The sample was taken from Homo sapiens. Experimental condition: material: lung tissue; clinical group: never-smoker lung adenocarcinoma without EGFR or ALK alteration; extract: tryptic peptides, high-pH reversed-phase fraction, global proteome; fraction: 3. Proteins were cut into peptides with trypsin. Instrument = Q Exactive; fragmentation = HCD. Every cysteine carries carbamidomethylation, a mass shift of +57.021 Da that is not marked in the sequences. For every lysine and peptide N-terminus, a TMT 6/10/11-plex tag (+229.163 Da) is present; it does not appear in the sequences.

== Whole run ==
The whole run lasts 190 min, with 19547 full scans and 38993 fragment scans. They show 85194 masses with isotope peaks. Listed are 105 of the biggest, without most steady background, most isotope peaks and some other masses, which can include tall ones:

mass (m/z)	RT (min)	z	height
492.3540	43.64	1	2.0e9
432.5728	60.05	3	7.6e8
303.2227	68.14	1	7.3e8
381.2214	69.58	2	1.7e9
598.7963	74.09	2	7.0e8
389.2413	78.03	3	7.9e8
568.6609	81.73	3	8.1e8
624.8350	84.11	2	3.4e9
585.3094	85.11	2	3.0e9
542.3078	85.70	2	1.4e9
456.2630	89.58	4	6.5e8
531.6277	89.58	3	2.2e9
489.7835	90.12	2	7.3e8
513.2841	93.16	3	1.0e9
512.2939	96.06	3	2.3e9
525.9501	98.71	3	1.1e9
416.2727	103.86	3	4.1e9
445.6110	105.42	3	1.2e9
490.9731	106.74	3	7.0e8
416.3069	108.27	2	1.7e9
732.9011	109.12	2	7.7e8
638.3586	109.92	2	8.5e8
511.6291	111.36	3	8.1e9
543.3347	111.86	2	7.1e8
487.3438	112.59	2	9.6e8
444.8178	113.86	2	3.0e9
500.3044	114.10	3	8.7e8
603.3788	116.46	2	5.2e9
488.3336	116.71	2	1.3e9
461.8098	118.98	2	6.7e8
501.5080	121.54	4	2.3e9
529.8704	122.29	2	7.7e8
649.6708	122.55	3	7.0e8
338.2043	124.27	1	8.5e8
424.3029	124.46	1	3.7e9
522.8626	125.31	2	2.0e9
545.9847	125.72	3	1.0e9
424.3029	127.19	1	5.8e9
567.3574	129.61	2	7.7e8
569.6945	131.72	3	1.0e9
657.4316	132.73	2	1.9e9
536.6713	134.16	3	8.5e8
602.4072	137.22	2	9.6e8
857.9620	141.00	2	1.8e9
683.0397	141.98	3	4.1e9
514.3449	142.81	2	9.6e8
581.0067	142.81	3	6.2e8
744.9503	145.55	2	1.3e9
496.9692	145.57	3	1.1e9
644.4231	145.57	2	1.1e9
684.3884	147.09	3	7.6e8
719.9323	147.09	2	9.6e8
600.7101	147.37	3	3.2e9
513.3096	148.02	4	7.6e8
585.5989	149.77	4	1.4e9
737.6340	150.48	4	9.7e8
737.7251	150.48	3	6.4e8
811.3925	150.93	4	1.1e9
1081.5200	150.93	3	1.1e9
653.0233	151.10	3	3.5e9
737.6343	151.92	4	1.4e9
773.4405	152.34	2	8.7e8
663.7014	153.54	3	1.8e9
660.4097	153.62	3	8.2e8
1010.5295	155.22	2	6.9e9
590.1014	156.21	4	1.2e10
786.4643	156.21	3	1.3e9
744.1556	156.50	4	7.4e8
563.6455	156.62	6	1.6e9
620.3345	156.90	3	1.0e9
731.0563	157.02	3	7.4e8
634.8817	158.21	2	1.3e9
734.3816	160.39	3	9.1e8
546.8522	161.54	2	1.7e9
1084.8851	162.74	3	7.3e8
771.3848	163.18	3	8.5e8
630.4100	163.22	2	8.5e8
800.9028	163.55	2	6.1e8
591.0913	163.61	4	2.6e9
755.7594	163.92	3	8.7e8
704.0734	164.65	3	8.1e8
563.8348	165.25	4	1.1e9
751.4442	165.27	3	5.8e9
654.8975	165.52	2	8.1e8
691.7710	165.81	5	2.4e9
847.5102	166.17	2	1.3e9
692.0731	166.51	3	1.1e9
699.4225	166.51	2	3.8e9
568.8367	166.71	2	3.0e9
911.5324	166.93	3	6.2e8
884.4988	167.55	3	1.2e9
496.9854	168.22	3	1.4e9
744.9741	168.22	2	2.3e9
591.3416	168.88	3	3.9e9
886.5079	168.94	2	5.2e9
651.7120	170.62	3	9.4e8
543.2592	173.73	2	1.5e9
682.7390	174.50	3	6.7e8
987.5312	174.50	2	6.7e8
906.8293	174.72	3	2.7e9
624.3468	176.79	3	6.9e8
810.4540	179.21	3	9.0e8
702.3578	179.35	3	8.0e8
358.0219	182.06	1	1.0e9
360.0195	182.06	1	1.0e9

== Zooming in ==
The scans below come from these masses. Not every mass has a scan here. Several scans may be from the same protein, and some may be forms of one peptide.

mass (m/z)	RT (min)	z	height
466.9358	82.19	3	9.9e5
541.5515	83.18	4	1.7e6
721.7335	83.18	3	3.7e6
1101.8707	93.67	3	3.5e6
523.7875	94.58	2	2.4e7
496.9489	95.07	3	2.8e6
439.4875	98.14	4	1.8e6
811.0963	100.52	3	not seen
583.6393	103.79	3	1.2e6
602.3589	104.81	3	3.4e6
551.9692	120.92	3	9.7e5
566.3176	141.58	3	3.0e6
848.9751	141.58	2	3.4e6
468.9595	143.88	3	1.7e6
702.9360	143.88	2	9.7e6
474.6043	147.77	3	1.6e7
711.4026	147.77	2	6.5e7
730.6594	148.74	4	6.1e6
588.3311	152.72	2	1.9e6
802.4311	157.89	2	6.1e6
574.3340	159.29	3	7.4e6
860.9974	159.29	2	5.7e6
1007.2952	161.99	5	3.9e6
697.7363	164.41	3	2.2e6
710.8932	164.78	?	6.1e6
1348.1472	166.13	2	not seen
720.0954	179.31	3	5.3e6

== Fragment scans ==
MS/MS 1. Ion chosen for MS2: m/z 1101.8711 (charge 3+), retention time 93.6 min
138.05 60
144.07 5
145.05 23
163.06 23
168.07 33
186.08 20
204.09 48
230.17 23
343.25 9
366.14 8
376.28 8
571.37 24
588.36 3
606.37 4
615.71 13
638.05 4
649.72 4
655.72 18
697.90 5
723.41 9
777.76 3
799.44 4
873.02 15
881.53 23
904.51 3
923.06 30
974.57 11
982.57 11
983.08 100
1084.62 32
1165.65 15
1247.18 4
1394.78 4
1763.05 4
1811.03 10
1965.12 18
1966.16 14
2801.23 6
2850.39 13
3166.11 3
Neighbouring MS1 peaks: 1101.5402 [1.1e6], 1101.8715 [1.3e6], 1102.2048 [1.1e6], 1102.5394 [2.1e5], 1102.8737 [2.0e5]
Marked peaks: HexNAc fragment oxonium at 138.05, HexNAc fragment oxonium at 144.07, HexNAc-2H2O oxonium at 168.07, HexNAc-H2O oxonium at 186.08, HexNAc oxonium at 204.09, intact tag at 230.17, b1 at 343.25, HexHexNAc oxonium at 366.14, y1 at 376.28, b3 at 571.37, y3 at 606.37, Y1^3+ at 655.72, Y2^3+ at 723.41, b5 at 799.44, Y0^2+ at 881.53, Y1^2+ at 983.08, Y2^2+ at 1084.62, Y3^2+ at 1165.65
Potential peptides:
1) LIDNN(HexNAc2Hex7)KTEK as its M+1 isotope, probability 0.90
Source protein: Prosaposin (PSAP, P07602)

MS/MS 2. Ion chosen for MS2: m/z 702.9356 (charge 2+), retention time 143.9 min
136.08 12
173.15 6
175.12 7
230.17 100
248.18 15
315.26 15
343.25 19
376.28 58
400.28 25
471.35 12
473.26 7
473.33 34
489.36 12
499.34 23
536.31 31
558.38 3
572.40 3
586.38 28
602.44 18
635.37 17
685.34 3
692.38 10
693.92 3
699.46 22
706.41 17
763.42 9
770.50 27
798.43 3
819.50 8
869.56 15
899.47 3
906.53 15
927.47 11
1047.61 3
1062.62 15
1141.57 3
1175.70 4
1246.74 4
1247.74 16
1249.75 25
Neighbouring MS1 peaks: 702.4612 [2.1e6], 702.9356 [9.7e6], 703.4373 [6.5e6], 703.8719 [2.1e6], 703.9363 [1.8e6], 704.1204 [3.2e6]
Marked peaks: intact tag at 230.17, a1 at 315.26, b1 at 343.25, y1 at 376.28, b2 at 400.28, a3 at 471.35, b3 at 499.34, y2 at 536.31, a4 at 558.38, b4 at 586.38, y3 at 635.37, p-H2O^2+ at 693.92, b5 at 699.46, y4 at 706.41, b6 at 770.50, y5 at 819.50, b7 at 869.56, y6 at 906.53, y8 at 1062.62
Potential peptides:
1) LGVSLAVCK, probability 0.99
Source protein: Alpha-enolase (ENO1, P06733) (or a close relative)

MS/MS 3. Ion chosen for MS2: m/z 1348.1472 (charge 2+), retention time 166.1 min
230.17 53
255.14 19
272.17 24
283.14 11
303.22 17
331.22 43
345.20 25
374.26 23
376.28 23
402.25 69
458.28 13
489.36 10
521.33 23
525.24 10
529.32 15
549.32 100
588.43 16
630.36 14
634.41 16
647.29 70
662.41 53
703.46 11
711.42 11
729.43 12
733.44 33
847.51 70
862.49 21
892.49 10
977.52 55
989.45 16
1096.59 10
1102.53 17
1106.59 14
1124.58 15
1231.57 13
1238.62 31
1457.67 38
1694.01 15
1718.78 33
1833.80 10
Marked peaks: intact tag at 230.17, y2-NH3 at 255.14, y2 at 272.17, a1 at 303.22, b1 at 331.22, a2 at 374.26, b2 at 402.25, a3 at 521.33, b3 at 549.32, a4 at 634.41, y5 at 647.29, b4 at 662.41, b5 at 733.44, b6 at 862.49, b7 at 977.52, y8 at 989.45, a8 at 1096.59, y9 at 1102.53, b8 at 1124.58, y10 at 1231.57, b9 at 1238.62, y12 at 1457.67, y14 at 1718.78, y15 at 1833.80
Potential peptides:
1) TAFLAEDFNPEEINLDCTNPR, probability 0.99
Source protein: Rab-like protein 3 (RABL3, Q5HYI8)

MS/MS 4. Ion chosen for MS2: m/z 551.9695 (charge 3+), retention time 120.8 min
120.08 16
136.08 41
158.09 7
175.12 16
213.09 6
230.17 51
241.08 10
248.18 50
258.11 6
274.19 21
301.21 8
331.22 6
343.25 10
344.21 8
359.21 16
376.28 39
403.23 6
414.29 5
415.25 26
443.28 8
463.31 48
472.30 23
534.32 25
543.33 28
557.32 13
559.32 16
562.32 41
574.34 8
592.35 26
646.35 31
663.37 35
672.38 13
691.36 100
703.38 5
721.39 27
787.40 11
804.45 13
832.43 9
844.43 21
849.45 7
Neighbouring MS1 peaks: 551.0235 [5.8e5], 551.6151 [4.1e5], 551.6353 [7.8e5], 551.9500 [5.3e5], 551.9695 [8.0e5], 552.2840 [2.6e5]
Marked peaks: Imm-F at 120.08, intact tag at 230.17, internal QE at 258.11, b1 at 301.21, y1 at 376.28, b3 at 415.25, y2 at 463.31, a4 at 534.32, b4 at 562.32, y3-H2O at 574.34, y3 at 592.35, a5 at 663.37, b5 at 691.36, y4-H2O at 703.38, y4 at 721.39, b6 at 804.45, y5-NH3 at 832.43, y5 at 849.45
Potential peptides:
1) AGGFEIQEESK as its M+1 isotope, probability 0.99
Source protein: Protein mono-ADP-ribosyltransferase PARP9 (PARP9, Q8IXQ6)

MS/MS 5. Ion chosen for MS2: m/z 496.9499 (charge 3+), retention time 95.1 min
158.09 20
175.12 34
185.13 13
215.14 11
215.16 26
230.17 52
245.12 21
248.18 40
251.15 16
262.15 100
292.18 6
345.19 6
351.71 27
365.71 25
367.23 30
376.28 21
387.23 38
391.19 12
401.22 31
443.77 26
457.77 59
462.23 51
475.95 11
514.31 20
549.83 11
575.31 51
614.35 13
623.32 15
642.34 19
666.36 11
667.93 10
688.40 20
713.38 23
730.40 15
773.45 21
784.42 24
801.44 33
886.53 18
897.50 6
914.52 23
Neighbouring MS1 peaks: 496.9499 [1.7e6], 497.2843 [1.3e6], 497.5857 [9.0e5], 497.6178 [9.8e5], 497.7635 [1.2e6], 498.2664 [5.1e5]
Marked peaks: y1-NH3 at 158.09, y1 at 175.12, internal AL at 185.13, intact tag at 230.17, y2-NH3 at 245.12, b2^2+ at 251.15, y2 at 262.15, b5^2+ at 365.71, y3 at 391.19, b6^2+ at 401.22, b7^2+ at 457.77, y4 at 462.23, b8^2+ at 514.31, b9^2+ at 549.83, y5 at 575.31, b10^2+ at 614.35, b4-NH3 at 642.34, y6 at 688.40, b5-NH3 at 713.38, b5 at 730.40, a6 at 773.45, b6-NH3 at 784.42, b6 at 801.44, a7 at 886.53, b7-NH3 at 897.50, b7 at 914.52
Potential peptides:
1) RDTGAALLAESR, probability 0.99
Source protein: Sulfhydryl oxidase 1 (QSOX1, O00391)

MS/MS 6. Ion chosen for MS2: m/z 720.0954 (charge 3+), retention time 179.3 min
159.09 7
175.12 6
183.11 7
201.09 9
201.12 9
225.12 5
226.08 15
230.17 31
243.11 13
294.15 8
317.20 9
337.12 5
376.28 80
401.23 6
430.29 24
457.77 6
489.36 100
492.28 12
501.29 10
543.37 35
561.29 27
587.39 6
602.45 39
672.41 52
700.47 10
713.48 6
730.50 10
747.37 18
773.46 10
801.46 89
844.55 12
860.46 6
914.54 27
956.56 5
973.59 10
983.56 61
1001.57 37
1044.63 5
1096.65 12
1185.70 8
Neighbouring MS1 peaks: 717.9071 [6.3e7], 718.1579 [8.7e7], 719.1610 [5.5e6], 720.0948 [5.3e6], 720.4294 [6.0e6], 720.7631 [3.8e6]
Marked peaks: internal LS-H2O at 183.11, internal AE at 201.09, internal LS at 201.12, intact tag at 230.17, internal NQ at 243.11, b1 at 317.20, y1 at 376.28, b2 at 430.29, y2 at 489.36, b3 at 543.37, y3 at 602.45, b4 at 672.41, y4-NH3 at 713.48, y4 at 730.50, a5 at 773.46, b5 at 801.46, y5 at 844.55, b6 at 914.54, y6-NH3 at 956.56, y6 at 973.59, b7-H2O at 983.56, b7 at 1001.57, y7 at 1044.63, b8-H2O at 1096.65, b9 at 1185.70
Potential peptides:
1) SLLEELSLAENQLLK, probability 0.99
Source protein: Mimecan (OGN, P20774)

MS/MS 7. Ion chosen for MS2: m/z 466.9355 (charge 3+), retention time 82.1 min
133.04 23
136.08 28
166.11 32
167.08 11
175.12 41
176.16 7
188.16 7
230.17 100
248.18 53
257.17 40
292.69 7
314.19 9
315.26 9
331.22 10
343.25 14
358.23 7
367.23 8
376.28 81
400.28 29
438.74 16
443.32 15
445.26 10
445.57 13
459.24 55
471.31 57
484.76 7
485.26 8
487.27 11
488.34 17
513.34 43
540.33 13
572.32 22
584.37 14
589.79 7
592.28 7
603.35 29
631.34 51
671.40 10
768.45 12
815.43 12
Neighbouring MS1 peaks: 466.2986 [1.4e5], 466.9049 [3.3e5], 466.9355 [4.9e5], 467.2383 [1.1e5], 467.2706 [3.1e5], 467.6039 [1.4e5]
Marked peaks: Imm-C(cam) at 133.04, intact tag at 230.17, y2^2+ at 257.17, y3^2+ at 292.69, a1 at 315.26, b1 at 343.25, y1 at 376.28, b2 at 400.28, a3 at 443.32, b3 at 471.31, y2 at 513.34, y3 at 584.37, a4 at 603.35, b4 at 631.34, y4 at 671.40, y5 at 768.45, b6 at 815.43
Potential peptides:
1) IGACPSAHK, probability 0.99
Source protein: Prosaposin (PSAP, P07602)

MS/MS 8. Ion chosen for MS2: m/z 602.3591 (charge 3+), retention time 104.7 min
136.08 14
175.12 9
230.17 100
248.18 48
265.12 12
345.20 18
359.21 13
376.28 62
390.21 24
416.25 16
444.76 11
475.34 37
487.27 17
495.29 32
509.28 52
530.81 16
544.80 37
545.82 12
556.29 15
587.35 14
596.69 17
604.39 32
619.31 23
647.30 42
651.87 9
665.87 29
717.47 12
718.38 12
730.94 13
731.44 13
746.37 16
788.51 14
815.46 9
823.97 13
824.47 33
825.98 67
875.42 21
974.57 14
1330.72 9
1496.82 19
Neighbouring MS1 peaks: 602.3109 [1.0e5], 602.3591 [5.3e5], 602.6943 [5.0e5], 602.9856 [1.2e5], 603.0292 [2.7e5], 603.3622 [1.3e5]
Marked peaks: intact tag at 230.17, b1 at 345.20, y1 at 376.28, b3^2+ at 416.25, b4^2+ at 444.76, y2 at 475.34, b5^2+ at 509.28, b6^2+ at 544.80, y3 at 604.39, b8^2+ at 665.87, y4 at 717.47, y9^2+ at 730.94, y9^2+ isotope at 731.44, y5 at 788.51, y7 at 974.57, b8 at 1330.72
Potential peptides:
1) DKEGEALEVK, probability 0.99
Source protein: Mitochondrial import receptor subunit TOM70 (TOMM70, O94826)

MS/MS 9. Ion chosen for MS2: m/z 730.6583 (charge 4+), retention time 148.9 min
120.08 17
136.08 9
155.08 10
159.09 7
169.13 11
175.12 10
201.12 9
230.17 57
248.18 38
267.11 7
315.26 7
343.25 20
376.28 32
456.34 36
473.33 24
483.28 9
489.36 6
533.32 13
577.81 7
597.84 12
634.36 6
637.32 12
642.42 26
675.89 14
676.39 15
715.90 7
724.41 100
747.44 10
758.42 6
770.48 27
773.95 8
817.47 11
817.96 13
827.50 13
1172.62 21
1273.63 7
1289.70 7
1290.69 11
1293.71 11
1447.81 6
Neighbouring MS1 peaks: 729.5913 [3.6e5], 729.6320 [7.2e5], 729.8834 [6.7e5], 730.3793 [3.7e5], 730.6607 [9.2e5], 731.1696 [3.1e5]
Marked peaks: internal PG at 155.08, Imm-W at 159.09, internal LS at 201.12, intact tag at 230.17, internal EH at 267.11, a1 at 315.26, b1 at 343.25, y1 at 376.28, b2 at 456.34, y2 at 473.33, y11^3+ at 483.28, y7^2+ at 533.32, y8^2+ at 597.84, b3 at 642.42, y10^2+ at 675.89, y10^2+ isotope at 676.39, y11-NH3^2+ at 715.90, y11^2+ at 724.41, b4 at 770.48, y12^2+ at 773.95, y13^2+ at 817.47, y13^2+ isotope at 817.96, b5 at 827.50, b8 at 1172.62, y11 at 1447.81
Potential peptides:
1) ILWQGTEDLSVPGVEHEARVPK as its M+1 isotope, probability 0.99
Source protein: Retinal rod rhodopsin-sensitive cGMP 3',5'-cyclic phosphodiesterase subunit delta (PDE6D, O43924)

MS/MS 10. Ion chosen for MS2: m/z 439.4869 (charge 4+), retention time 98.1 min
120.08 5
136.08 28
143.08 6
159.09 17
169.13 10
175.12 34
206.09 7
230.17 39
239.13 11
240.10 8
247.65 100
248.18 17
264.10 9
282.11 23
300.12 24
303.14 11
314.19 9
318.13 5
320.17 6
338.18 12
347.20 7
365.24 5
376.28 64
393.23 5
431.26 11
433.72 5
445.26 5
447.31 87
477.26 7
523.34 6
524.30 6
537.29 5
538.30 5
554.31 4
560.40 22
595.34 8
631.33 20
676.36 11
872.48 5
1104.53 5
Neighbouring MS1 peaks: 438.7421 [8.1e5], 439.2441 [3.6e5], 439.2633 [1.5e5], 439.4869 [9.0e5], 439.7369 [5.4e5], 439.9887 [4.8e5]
Marked peaks: Imm-Y at 136.08, Imm-W at 159.09, y1 at 175.12, intact tag at 230.17, y3-NH3^2+ at 239.13, y3^2+ at 247.65, y2-NH3 at 314.19, internal YR at 320.17, b4^2+ at 347.20, a1 at 365.24, b1 at 393.23, y6^2+ at 433.72, b6^2+ at 445.26, y3-NH3 at 477.26, b3 at 537.29, b7^2+ at 538.30, b9^2+ at 631.33, b4-NH3 at 676.36, b6-NH3 at 872.48
Potential peptides:
1) YGSRPVWADYRR, probability 0.99
Source protein: Small ribosomal subunit protein mS40 (MRPS18B, Q9Y676)

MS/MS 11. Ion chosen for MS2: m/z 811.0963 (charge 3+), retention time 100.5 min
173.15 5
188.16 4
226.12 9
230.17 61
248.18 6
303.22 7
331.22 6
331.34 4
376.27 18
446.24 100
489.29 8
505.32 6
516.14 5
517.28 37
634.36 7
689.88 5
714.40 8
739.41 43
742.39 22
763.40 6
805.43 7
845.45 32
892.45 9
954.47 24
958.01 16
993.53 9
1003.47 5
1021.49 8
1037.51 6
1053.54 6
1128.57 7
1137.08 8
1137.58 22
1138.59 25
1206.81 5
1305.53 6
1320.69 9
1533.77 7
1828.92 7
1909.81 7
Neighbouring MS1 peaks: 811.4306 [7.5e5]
Marked peaks: internal PQ at 226.12, intact tag at 230.17, a1 at 303.22, b1 at 331.22, y1 at 376.27, b2 at 446.24, a3 at 489.29, y2 at 505.32, b3 at 517.28, y3 at 634.36, y7^2+ at 689.88, a5 at 714.40, y8^2+ at 739.41, b5 at 742.39, y4 at 763.40, p-NH3^3+ at 805.43, y10^2+ at 845.45, y5 at 892.45, b7 at 954.47, y12^2+ at 958.01, y13^2+ at 993.53, y6-H2O at 1003.47, y6 at 1021.49, b8 at 1053.54
Potential peptides:
1) TDAPQPDVKEEEEEK, probability 0.99
Source protein: Calnexin (CANX, P27824)

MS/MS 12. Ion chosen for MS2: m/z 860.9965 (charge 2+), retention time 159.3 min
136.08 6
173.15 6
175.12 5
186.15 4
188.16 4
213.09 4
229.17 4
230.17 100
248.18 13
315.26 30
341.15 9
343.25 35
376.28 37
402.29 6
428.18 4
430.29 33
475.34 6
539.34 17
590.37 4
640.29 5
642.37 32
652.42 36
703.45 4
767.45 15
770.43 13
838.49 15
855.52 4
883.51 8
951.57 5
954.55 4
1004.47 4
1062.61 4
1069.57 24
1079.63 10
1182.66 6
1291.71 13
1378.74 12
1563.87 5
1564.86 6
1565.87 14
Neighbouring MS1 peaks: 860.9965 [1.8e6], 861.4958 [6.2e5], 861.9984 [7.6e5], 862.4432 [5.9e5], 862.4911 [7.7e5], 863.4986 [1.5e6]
Marked peaks: Imm-Y at 136.08, internal PD at 213.09, intact tag at 230.17, a1 at 315.26, internal PDQ at 341.15, b1 at 343.25, y1 at 376.28, a2 at 402.29, internal SPDQ at 428.18, b2 at 430.29, y2 at 539.34, internal PDQLAD at 640.29, b4 at 642.37, y3 at 652.42, y4 at 767.45, b5 at 770.43, y5 at 838.49, a6 at 855.52, b6 at 883.51, y6 at 951.57, b7 at 954.55, b8 at 1069.57, y7 at 1079.63, b9 at 1182.66, y9 at 1291.71, y10 at 1378.74
Potential peptides:
1) ISPDQLADLYK, probability 0.99
Source protein: Alpha-enolase (ENO1, P06733)

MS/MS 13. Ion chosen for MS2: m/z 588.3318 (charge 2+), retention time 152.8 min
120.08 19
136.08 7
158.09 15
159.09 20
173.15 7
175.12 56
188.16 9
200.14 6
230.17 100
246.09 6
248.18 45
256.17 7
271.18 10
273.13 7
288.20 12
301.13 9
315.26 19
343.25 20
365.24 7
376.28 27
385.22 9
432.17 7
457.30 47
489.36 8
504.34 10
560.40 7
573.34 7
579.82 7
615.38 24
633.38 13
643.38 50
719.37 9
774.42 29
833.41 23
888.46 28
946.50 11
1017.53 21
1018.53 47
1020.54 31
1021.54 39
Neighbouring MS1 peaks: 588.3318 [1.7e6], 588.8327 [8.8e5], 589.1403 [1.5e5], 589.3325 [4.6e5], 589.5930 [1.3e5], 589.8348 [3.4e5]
Marked peaks: y1-NH3 at 158.09, Imm-W at 159.09, y1 at 175.12, intact tag at 230.17, internal MN at 246.09, y2-NH3 at 271.18, internal NW-CO at 273.13, y2 at 288.20, internal NW at 301.13, a1 at 315.26, b1 at 343.25, y3-NH3 at 385.22, internal NWM at 432.17, b2 at 457.30, p-NH3^2+ at 579.82, a3 at 615.38, b3 at 643.38, y5 at 719.37, b4 at 774.42, y6 at 833.41, b5 at 888.46
Potential peptides:
1) LNWMNLR, probability 0.99
Source protein: Retinal rod rhodopsin-sensitive cGMP 3',5'-cyclic phosphodiesterase subunit delta (PDE6D, O43924)

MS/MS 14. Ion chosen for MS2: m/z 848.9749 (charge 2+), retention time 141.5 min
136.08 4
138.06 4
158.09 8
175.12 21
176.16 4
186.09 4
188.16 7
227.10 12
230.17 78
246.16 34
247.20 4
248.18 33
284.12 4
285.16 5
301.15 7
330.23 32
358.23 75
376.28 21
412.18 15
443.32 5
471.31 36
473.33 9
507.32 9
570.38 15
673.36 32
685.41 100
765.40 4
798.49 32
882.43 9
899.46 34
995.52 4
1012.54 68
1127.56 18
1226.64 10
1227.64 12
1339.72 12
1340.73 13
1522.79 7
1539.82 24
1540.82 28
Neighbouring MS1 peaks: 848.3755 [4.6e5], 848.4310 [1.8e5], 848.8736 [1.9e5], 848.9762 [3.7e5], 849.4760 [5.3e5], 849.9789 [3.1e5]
Marked peaks: y1-NH3 at 158.09, y1 at 175.12, internal GQ at 186.09, internal PE at 227.10, intact tag at 230.17, y2 at 246.16, internal PEG at 284.12, a1 at 330.23, b1 at 358.23, internal PEGQ at 412.18, a2 at 443.32, b2 at 471.31, b3 at 570.38, y6 at 673.36, b4 at 685.41, b5 at 798.49, y8-NH3 at 882.43, y8 at 899.46, y9-NH3 at 995.52, y9 at 1012.54, y10 at 1127.56, y11 at 1226.64, y11 isotope at 1227.64, y12 at 1339.72, y12 isotope at 1340.73
Potential peptides:
1) QLVDIPEGQLEAR, probability 0.99
Source protein: Sulfhydryl oxidase 1 (QSOX1, O00391)

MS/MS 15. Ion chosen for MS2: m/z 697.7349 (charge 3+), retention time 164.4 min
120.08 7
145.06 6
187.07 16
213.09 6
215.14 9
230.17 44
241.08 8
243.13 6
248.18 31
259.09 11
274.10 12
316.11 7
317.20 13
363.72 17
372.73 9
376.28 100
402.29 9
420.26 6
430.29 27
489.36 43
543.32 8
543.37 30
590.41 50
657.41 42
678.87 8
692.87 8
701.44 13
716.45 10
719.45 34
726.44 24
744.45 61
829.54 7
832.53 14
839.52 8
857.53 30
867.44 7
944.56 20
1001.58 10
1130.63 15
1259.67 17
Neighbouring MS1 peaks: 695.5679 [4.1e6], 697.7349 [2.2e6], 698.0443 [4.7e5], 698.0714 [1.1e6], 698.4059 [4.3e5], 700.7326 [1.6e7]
Marked peaks: internal SG at 145.06, internal GE at 187.07, internal TL at 215.14, intact tag at 230.17, internal EE-H2O at 241.08, internal EL at 243.13, internal EE at 259.09, internal SGE at 274.10, internal GEE at 316.11, b1 at 317.20, y1 at 376.28, a2 at 402.29, b2 at 430.29, y2 at 489.36, b3 at 543.37, y3 at 590.41, b4 at 657.41, y4-H2O at 701.44, a5 at 716.45, y4 at 719.45, b5-H2O at 726.44, b5 at 744.45, a6 at 829.54, y5 at 832.53, b6-H2O at 839.52, b6 at 857.53, b7 at 944.56, b8 at 1001.58, b9 at 1130.63, b10 at 1259.67
Potential peptides:
1) SILNSLSGEELETLK, probability 0.99
Source protein: Protein FAM114A2 (FAM114A2, Q9NRY5)

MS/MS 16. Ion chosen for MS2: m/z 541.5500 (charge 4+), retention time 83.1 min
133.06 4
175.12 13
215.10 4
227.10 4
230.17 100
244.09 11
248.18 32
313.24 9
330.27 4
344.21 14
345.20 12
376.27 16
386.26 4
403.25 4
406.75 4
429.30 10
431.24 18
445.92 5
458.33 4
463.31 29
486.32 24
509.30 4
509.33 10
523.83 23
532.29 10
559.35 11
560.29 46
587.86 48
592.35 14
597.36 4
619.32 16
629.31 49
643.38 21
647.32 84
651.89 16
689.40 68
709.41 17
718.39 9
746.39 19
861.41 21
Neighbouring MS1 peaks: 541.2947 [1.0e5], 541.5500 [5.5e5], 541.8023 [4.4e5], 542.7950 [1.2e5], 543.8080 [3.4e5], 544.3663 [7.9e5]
Marked peaks: internal VD at 215.10, internal PE at 227.10, intact tag at 230.17, internal DQ at 244.09, b1 at 344.21, y4^2+ at 345.20, y1 at 376.27, a2 at 403.25, internal AK at 429.30, b2 at 431.24, y2 at 463.31, internal GAK at 486.32, y5^2+ at 523.83, a3 at 532.29, y6^2+ at 559.35, b3 at 560.29, y7^2+ at 587.86, y3 at 592.35, a4 at 619.32, b4-H2O at 629.31, y8-NH3^2+ at 643.38, b4 at 647.32, y8^2+ at 651.89, y4 at 689.40, y9^2+ at 709.41, a5 at 718.39, b5 at 746.39, b6 at 861.41
Potential peptides:
1) NSESVDQGAKPESK, probability 0.99
Source protein: Protein FAM114A2 (FAM114A2, Q9NRY5)

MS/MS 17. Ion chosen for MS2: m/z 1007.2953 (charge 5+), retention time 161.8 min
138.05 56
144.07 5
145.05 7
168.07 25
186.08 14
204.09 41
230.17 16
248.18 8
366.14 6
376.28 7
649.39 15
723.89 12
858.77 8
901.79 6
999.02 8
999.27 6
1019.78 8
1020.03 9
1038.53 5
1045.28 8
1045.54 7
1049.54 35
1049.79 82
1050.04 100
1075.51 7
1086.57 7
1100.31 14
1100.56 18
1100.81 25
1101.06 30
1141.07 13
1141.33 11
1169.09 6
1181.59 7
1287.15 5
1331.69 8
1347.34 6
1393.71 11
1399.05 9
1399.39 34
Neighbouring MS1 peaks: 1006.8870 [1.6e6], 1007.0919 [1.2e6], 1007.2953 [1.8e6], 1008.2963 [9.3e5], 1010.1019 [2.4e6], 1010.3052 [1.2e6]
Marked peaks: HexNAc fragment oxonium at 138.05, HexNAc fragment oxonium at 144.07, HexNAc-2H2O oxonium at 168.07, HexNAc-H2O oxonium at 186.08, HexNAc oxonium at 204.09, intact tag at 230.17, HexHexNAc oxonium at 366.14, y1 at 376.28, y3 at 649.39, y11^2+ at 723.89, y23^3+ at 1038.53, Y1^4+ at 1049.54, Y1^4+ isotope at 1049.79, Y1^4+ 2nd isotope at 1050.04, Y2^4+ at 1100.31, Y2^4+ isotope at 1100.56, Y2^4+ 2nd isotope at 1100.81, Y2^4+ 3rd isotope at 1101.06, y16^2+ at 1169.09, y18^2+ at 1287.15, Y1^3+ at 1399.05, Y1^3+ isotope at 1399.39
Potential peptides:
1) TN(HexNAc2Hex3Fuc1)STFVQALVEHVKEECDRLGPGMADICK as its M+2 isotope, probability 0.90
Source protein: Prosaposin (PSAP, P07602)

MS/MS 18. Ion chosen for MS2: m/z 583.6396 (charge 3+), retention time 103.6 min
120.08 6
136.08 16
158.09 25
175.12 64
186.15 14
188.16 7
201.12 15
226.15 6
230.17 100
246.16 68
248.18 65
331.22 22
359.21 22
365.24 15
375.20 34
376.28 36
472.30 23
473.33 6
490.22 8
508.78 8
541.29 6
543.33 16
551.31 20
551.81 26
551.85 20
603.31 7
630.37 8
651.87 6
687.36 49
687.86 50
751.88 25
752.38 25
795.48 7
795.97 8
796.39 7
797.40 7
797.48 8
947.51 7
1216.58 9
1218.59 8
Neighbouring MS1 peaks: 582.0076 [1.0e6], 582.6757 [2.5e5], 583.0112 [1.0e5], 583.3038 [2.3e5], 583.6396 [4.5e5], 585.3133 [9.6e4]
Marked peaks: y1-NH3 at 158.09, y1 at 175.12, intact tag at 230.17, y2 at 246.16, a1 at 331.22, b1 at 359.21, y3 at 375.20, b2 at 472.30, y4 at 490.22, b7^2+ at 508.78, b3 at 543.33, y5 at 603.31, b4 at 630.37, b10^2+ at 687.36, b10^2+ isotope at 687.86, b11^2+ at 751.88, b11^2+ isotope at 752.38
Potential peptides:
1) ELASTERELDEAR as its M+1 isotope, probability 0.99
Source protein: LIX1-like protein (LIX1L, Q8IVB5)

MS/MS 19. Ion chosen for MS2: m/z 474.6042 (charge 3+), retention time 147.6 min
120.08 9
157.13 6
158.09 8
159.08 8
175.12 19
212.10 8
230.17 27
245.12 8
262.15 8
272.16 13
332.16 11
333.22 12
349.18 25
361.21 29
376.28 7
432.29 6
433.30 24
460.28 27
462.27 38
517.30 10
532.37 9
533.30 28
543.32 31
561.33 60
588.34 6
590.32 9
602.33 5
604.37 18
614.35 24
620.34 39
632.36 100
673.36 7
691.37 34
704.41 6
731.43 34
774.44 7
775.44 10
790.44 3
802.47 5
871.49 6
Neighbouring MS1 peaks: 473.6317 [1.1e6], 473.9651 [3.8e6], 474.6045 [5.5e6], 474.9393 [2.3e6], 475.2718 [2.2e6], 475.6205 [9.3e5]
Marked peaks: y1-NH3 at 158.09, internal AS at 159.08, y1 at 175.12, intact tag at 230.17, y2-NH3 at 245.12, y2 at 262.15, internal VTA at 272.16, y3-NH3 at 332.16, a1 at 333.22, y3 at 349.18, b1 at 361.21, a2 at 432.29, b2 at 460.28, y4 at 462.27, y5 at 533.30, b3-H2O at 543.32, b3 at 561.33, y6-H2O at 602.33, a4 at 604.37, b4-H2O at 614.35, y6 at 620.34, b4 at 632.36, y7-H2O at 673.36, y7 at 691.37, b5 at 731.43, y8 at 790.44, b6 at 802.47, b7-H2O at 871.49
Potential peptides:
1) MVTAVASALSSR, probability 0.99
Source protein: Hemoglobin subunit gamma-1 (HBG1, P69891) (or a close relative)

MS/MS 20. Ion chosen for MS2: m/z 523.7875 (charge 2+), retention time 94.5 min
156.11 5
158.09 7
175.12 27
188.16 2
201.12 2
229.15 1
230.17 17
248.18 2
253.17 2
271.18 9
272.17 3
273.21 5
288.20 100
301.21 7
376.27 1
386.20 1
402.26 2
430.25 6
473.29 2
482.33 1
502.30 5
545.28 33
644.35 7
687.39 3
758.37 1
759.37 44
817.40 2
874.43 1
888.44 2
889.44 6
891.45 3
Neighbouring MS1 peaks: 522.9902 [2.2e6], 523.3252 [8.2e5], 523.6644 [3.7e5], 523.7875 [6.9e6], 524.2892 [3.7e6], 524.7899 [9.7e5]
Marked peaks: y1-NH3 at 158.09, y1 at 175.12, intact tag at 230.17, y2-NH3 at 271.18, a1 at 273.21, y2 at 288.20, b1 at 301.21, y3-NH3 at 386.20, b4 at 644.35, b5 at 759.37
Potential peptides:
1) ALDDDIR, probability 0.50
Source protein: LIX1-like protein (LIX1L, Q8IVB5), if the peptide is right

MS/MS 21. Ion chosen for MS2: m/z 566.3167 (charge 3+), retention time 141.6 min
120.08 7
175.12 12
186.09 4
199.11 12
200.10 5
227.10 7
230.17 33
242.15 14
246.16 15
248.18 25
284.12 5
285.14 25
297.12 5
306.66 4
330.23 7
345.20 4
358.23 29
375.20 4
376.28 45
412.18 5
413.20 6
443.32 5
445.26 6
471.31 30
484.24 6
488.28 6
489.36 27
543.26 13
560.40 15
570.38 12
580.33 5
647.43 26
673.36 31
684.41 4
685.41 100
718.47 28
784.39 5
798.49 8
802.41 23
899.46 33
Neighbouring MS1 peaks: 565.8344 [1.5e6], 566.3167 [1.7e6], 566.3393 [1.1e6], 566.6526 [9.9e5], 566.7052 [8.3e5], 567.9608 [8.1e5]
Same neutral mass as scan 14, at another charge and at about the same time. Shared peaks include that scan's b2, b3, b4, b5, y1, y2, y6 and y8.
Marked peaks: y1 at 175.12, internal GQ at 186.09, internal PE-CO at 199.11, internal PE at 227.10, intact tag at 230.17, internal QL at 242.15, y2 at 246.16, internal PEG at 284.12, a1 at 330.23, b1 at 358.23, y3 at 375.20, internal PEGQ at 412.18, a2 at 443.32, b2 at 471.31, y4 at 488.28, b3 at 570.38, y6 at 673.36, b4 at 685.41, y7-H2O at 784.39, b5 at 798.49, y7 at 802.41, y8 at 899.46
Potential peptides:
1) QLVDIPEGQLEAR, probability 0.99
Source protein: Sulfhydryl oxidase 1 (QSOX1, O00391)

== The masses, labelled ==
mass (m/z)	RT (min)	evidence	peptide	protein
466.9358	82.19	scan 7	IGACPSAHK	PSAP
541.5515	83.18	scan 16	NSESVDQGAKPESK	FAM114A2
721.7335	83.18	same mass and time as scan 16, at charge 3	NSESVDQGAKPESK	FAM114A2
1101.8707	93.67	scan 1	LIDNN(HexNAc2Hex7)KTEK as its M+1 isotope	PSAP
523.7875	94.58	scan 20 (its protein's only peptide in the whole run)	ALDDDIR (uncertain)	LIX1L, if the peptide is right (rests on one peptide)
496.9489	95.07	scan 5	RDTGAALLAESR	QSOX1
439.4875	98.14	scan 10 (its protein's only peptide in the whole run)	YGSRPVWADYRR	MRPS18B (rests on one peptide)
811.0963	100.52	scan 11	TDAPQPDVKEEEEEK	CANX
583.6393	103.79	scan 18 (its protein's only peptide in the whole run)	ELASTERELDEAR as its M+1 isotope	LIX1L (rests on one peptide)
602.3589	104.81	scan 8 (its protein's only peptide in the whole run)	DKEGEALEVK	TOMM70 (rests on one peptide)
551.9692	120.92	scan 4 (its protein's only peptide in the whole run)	AGGFEIQEESK as its M+1 isotope	PARP9 (rests on one peptide)
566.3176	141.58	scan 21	QLVDIPEGQLEAR	QSOX1
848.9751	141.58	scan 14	QLVDIPEGQLEAR	QSOX1
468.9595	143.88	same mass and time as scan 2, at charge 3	LGVSLAVCK	ENO1 (or a close relative)
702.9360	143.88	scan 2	LGVSLAVCK	ENO1 (or a close relative)
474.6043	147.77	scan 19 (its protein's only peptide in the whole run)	MVTAVASALSSR	HBG1 (or a close relative) (rests on one peptide)
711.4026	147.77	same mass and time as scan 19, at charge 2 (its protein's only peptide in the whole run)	MVTAVASALSSR	HBG1 (or a close relative) (rests on one peptide)
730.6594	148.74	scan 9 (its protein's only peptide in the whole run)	ILWQGTEDLSVPGVEHEARVPK as its M+1 isotope	PDE6D (rests on one peptide)
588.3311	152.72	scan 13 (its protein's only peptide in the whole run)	LNWMNLR	PDE6D (rests on one peptide)
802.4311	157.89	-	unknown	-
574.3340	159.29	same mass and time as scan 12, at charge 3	ISPDQLADLYK	ENO1
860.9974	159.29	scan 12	ISPDQLADLYK	ENO1
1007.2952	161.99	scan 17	TN(HexNAc2Hex3Fuc1)STFVQALVEHVKEECDRLGPGMADICK as its M+2 isotope	PSAP
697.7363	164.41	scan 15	SILNSLSGEELETLK	FAM114A2
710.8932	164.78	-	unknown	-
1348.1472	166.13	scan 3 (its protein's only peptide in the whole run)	TAFLAEDFNPEEINLDCTNPR	RABL3 (rests on one peptide)
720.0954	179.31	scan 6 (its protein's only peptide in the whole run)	SLLEELSLAENQLLK	OGN (rests on one peptide)

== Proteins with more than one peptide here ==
- Scans 1, 7 and 17: 3 peptides of Prosaposin (PSAP, P07602). These scans cover residues 214-242, 328-336 and 479-487 of its 524 residues.
- Scans 2 and 12: 2 peptides of Alpha-enolase (ENO1, P06733). These scans cover residues 112-120 and 271-281 of its 434 residues. 1 of the peptides could also come from a close relative.
- Scans 5, 14 and 21: 2 peptides of Sulfhydryl oxidase 1 (QSOX1, O00391). These scans cover residues 645-656 and 677-689 of its 747 residues.
- Scans 9 and 13: 2 peptides of Retinal rod rhodopsin-sensitive cGMP 3',5'-cyclic phosphodiesterase subunit delta (PDE6D, O43924). These scans cover residues 17-23 and 30-51 of its 150 residues.
- Scans 15 and 16: 2 peptides of Protein FAM114A2 (FAM114A2, Q9NRY5). These scans cover residues 29-42 and 266-280 of its 505 residues.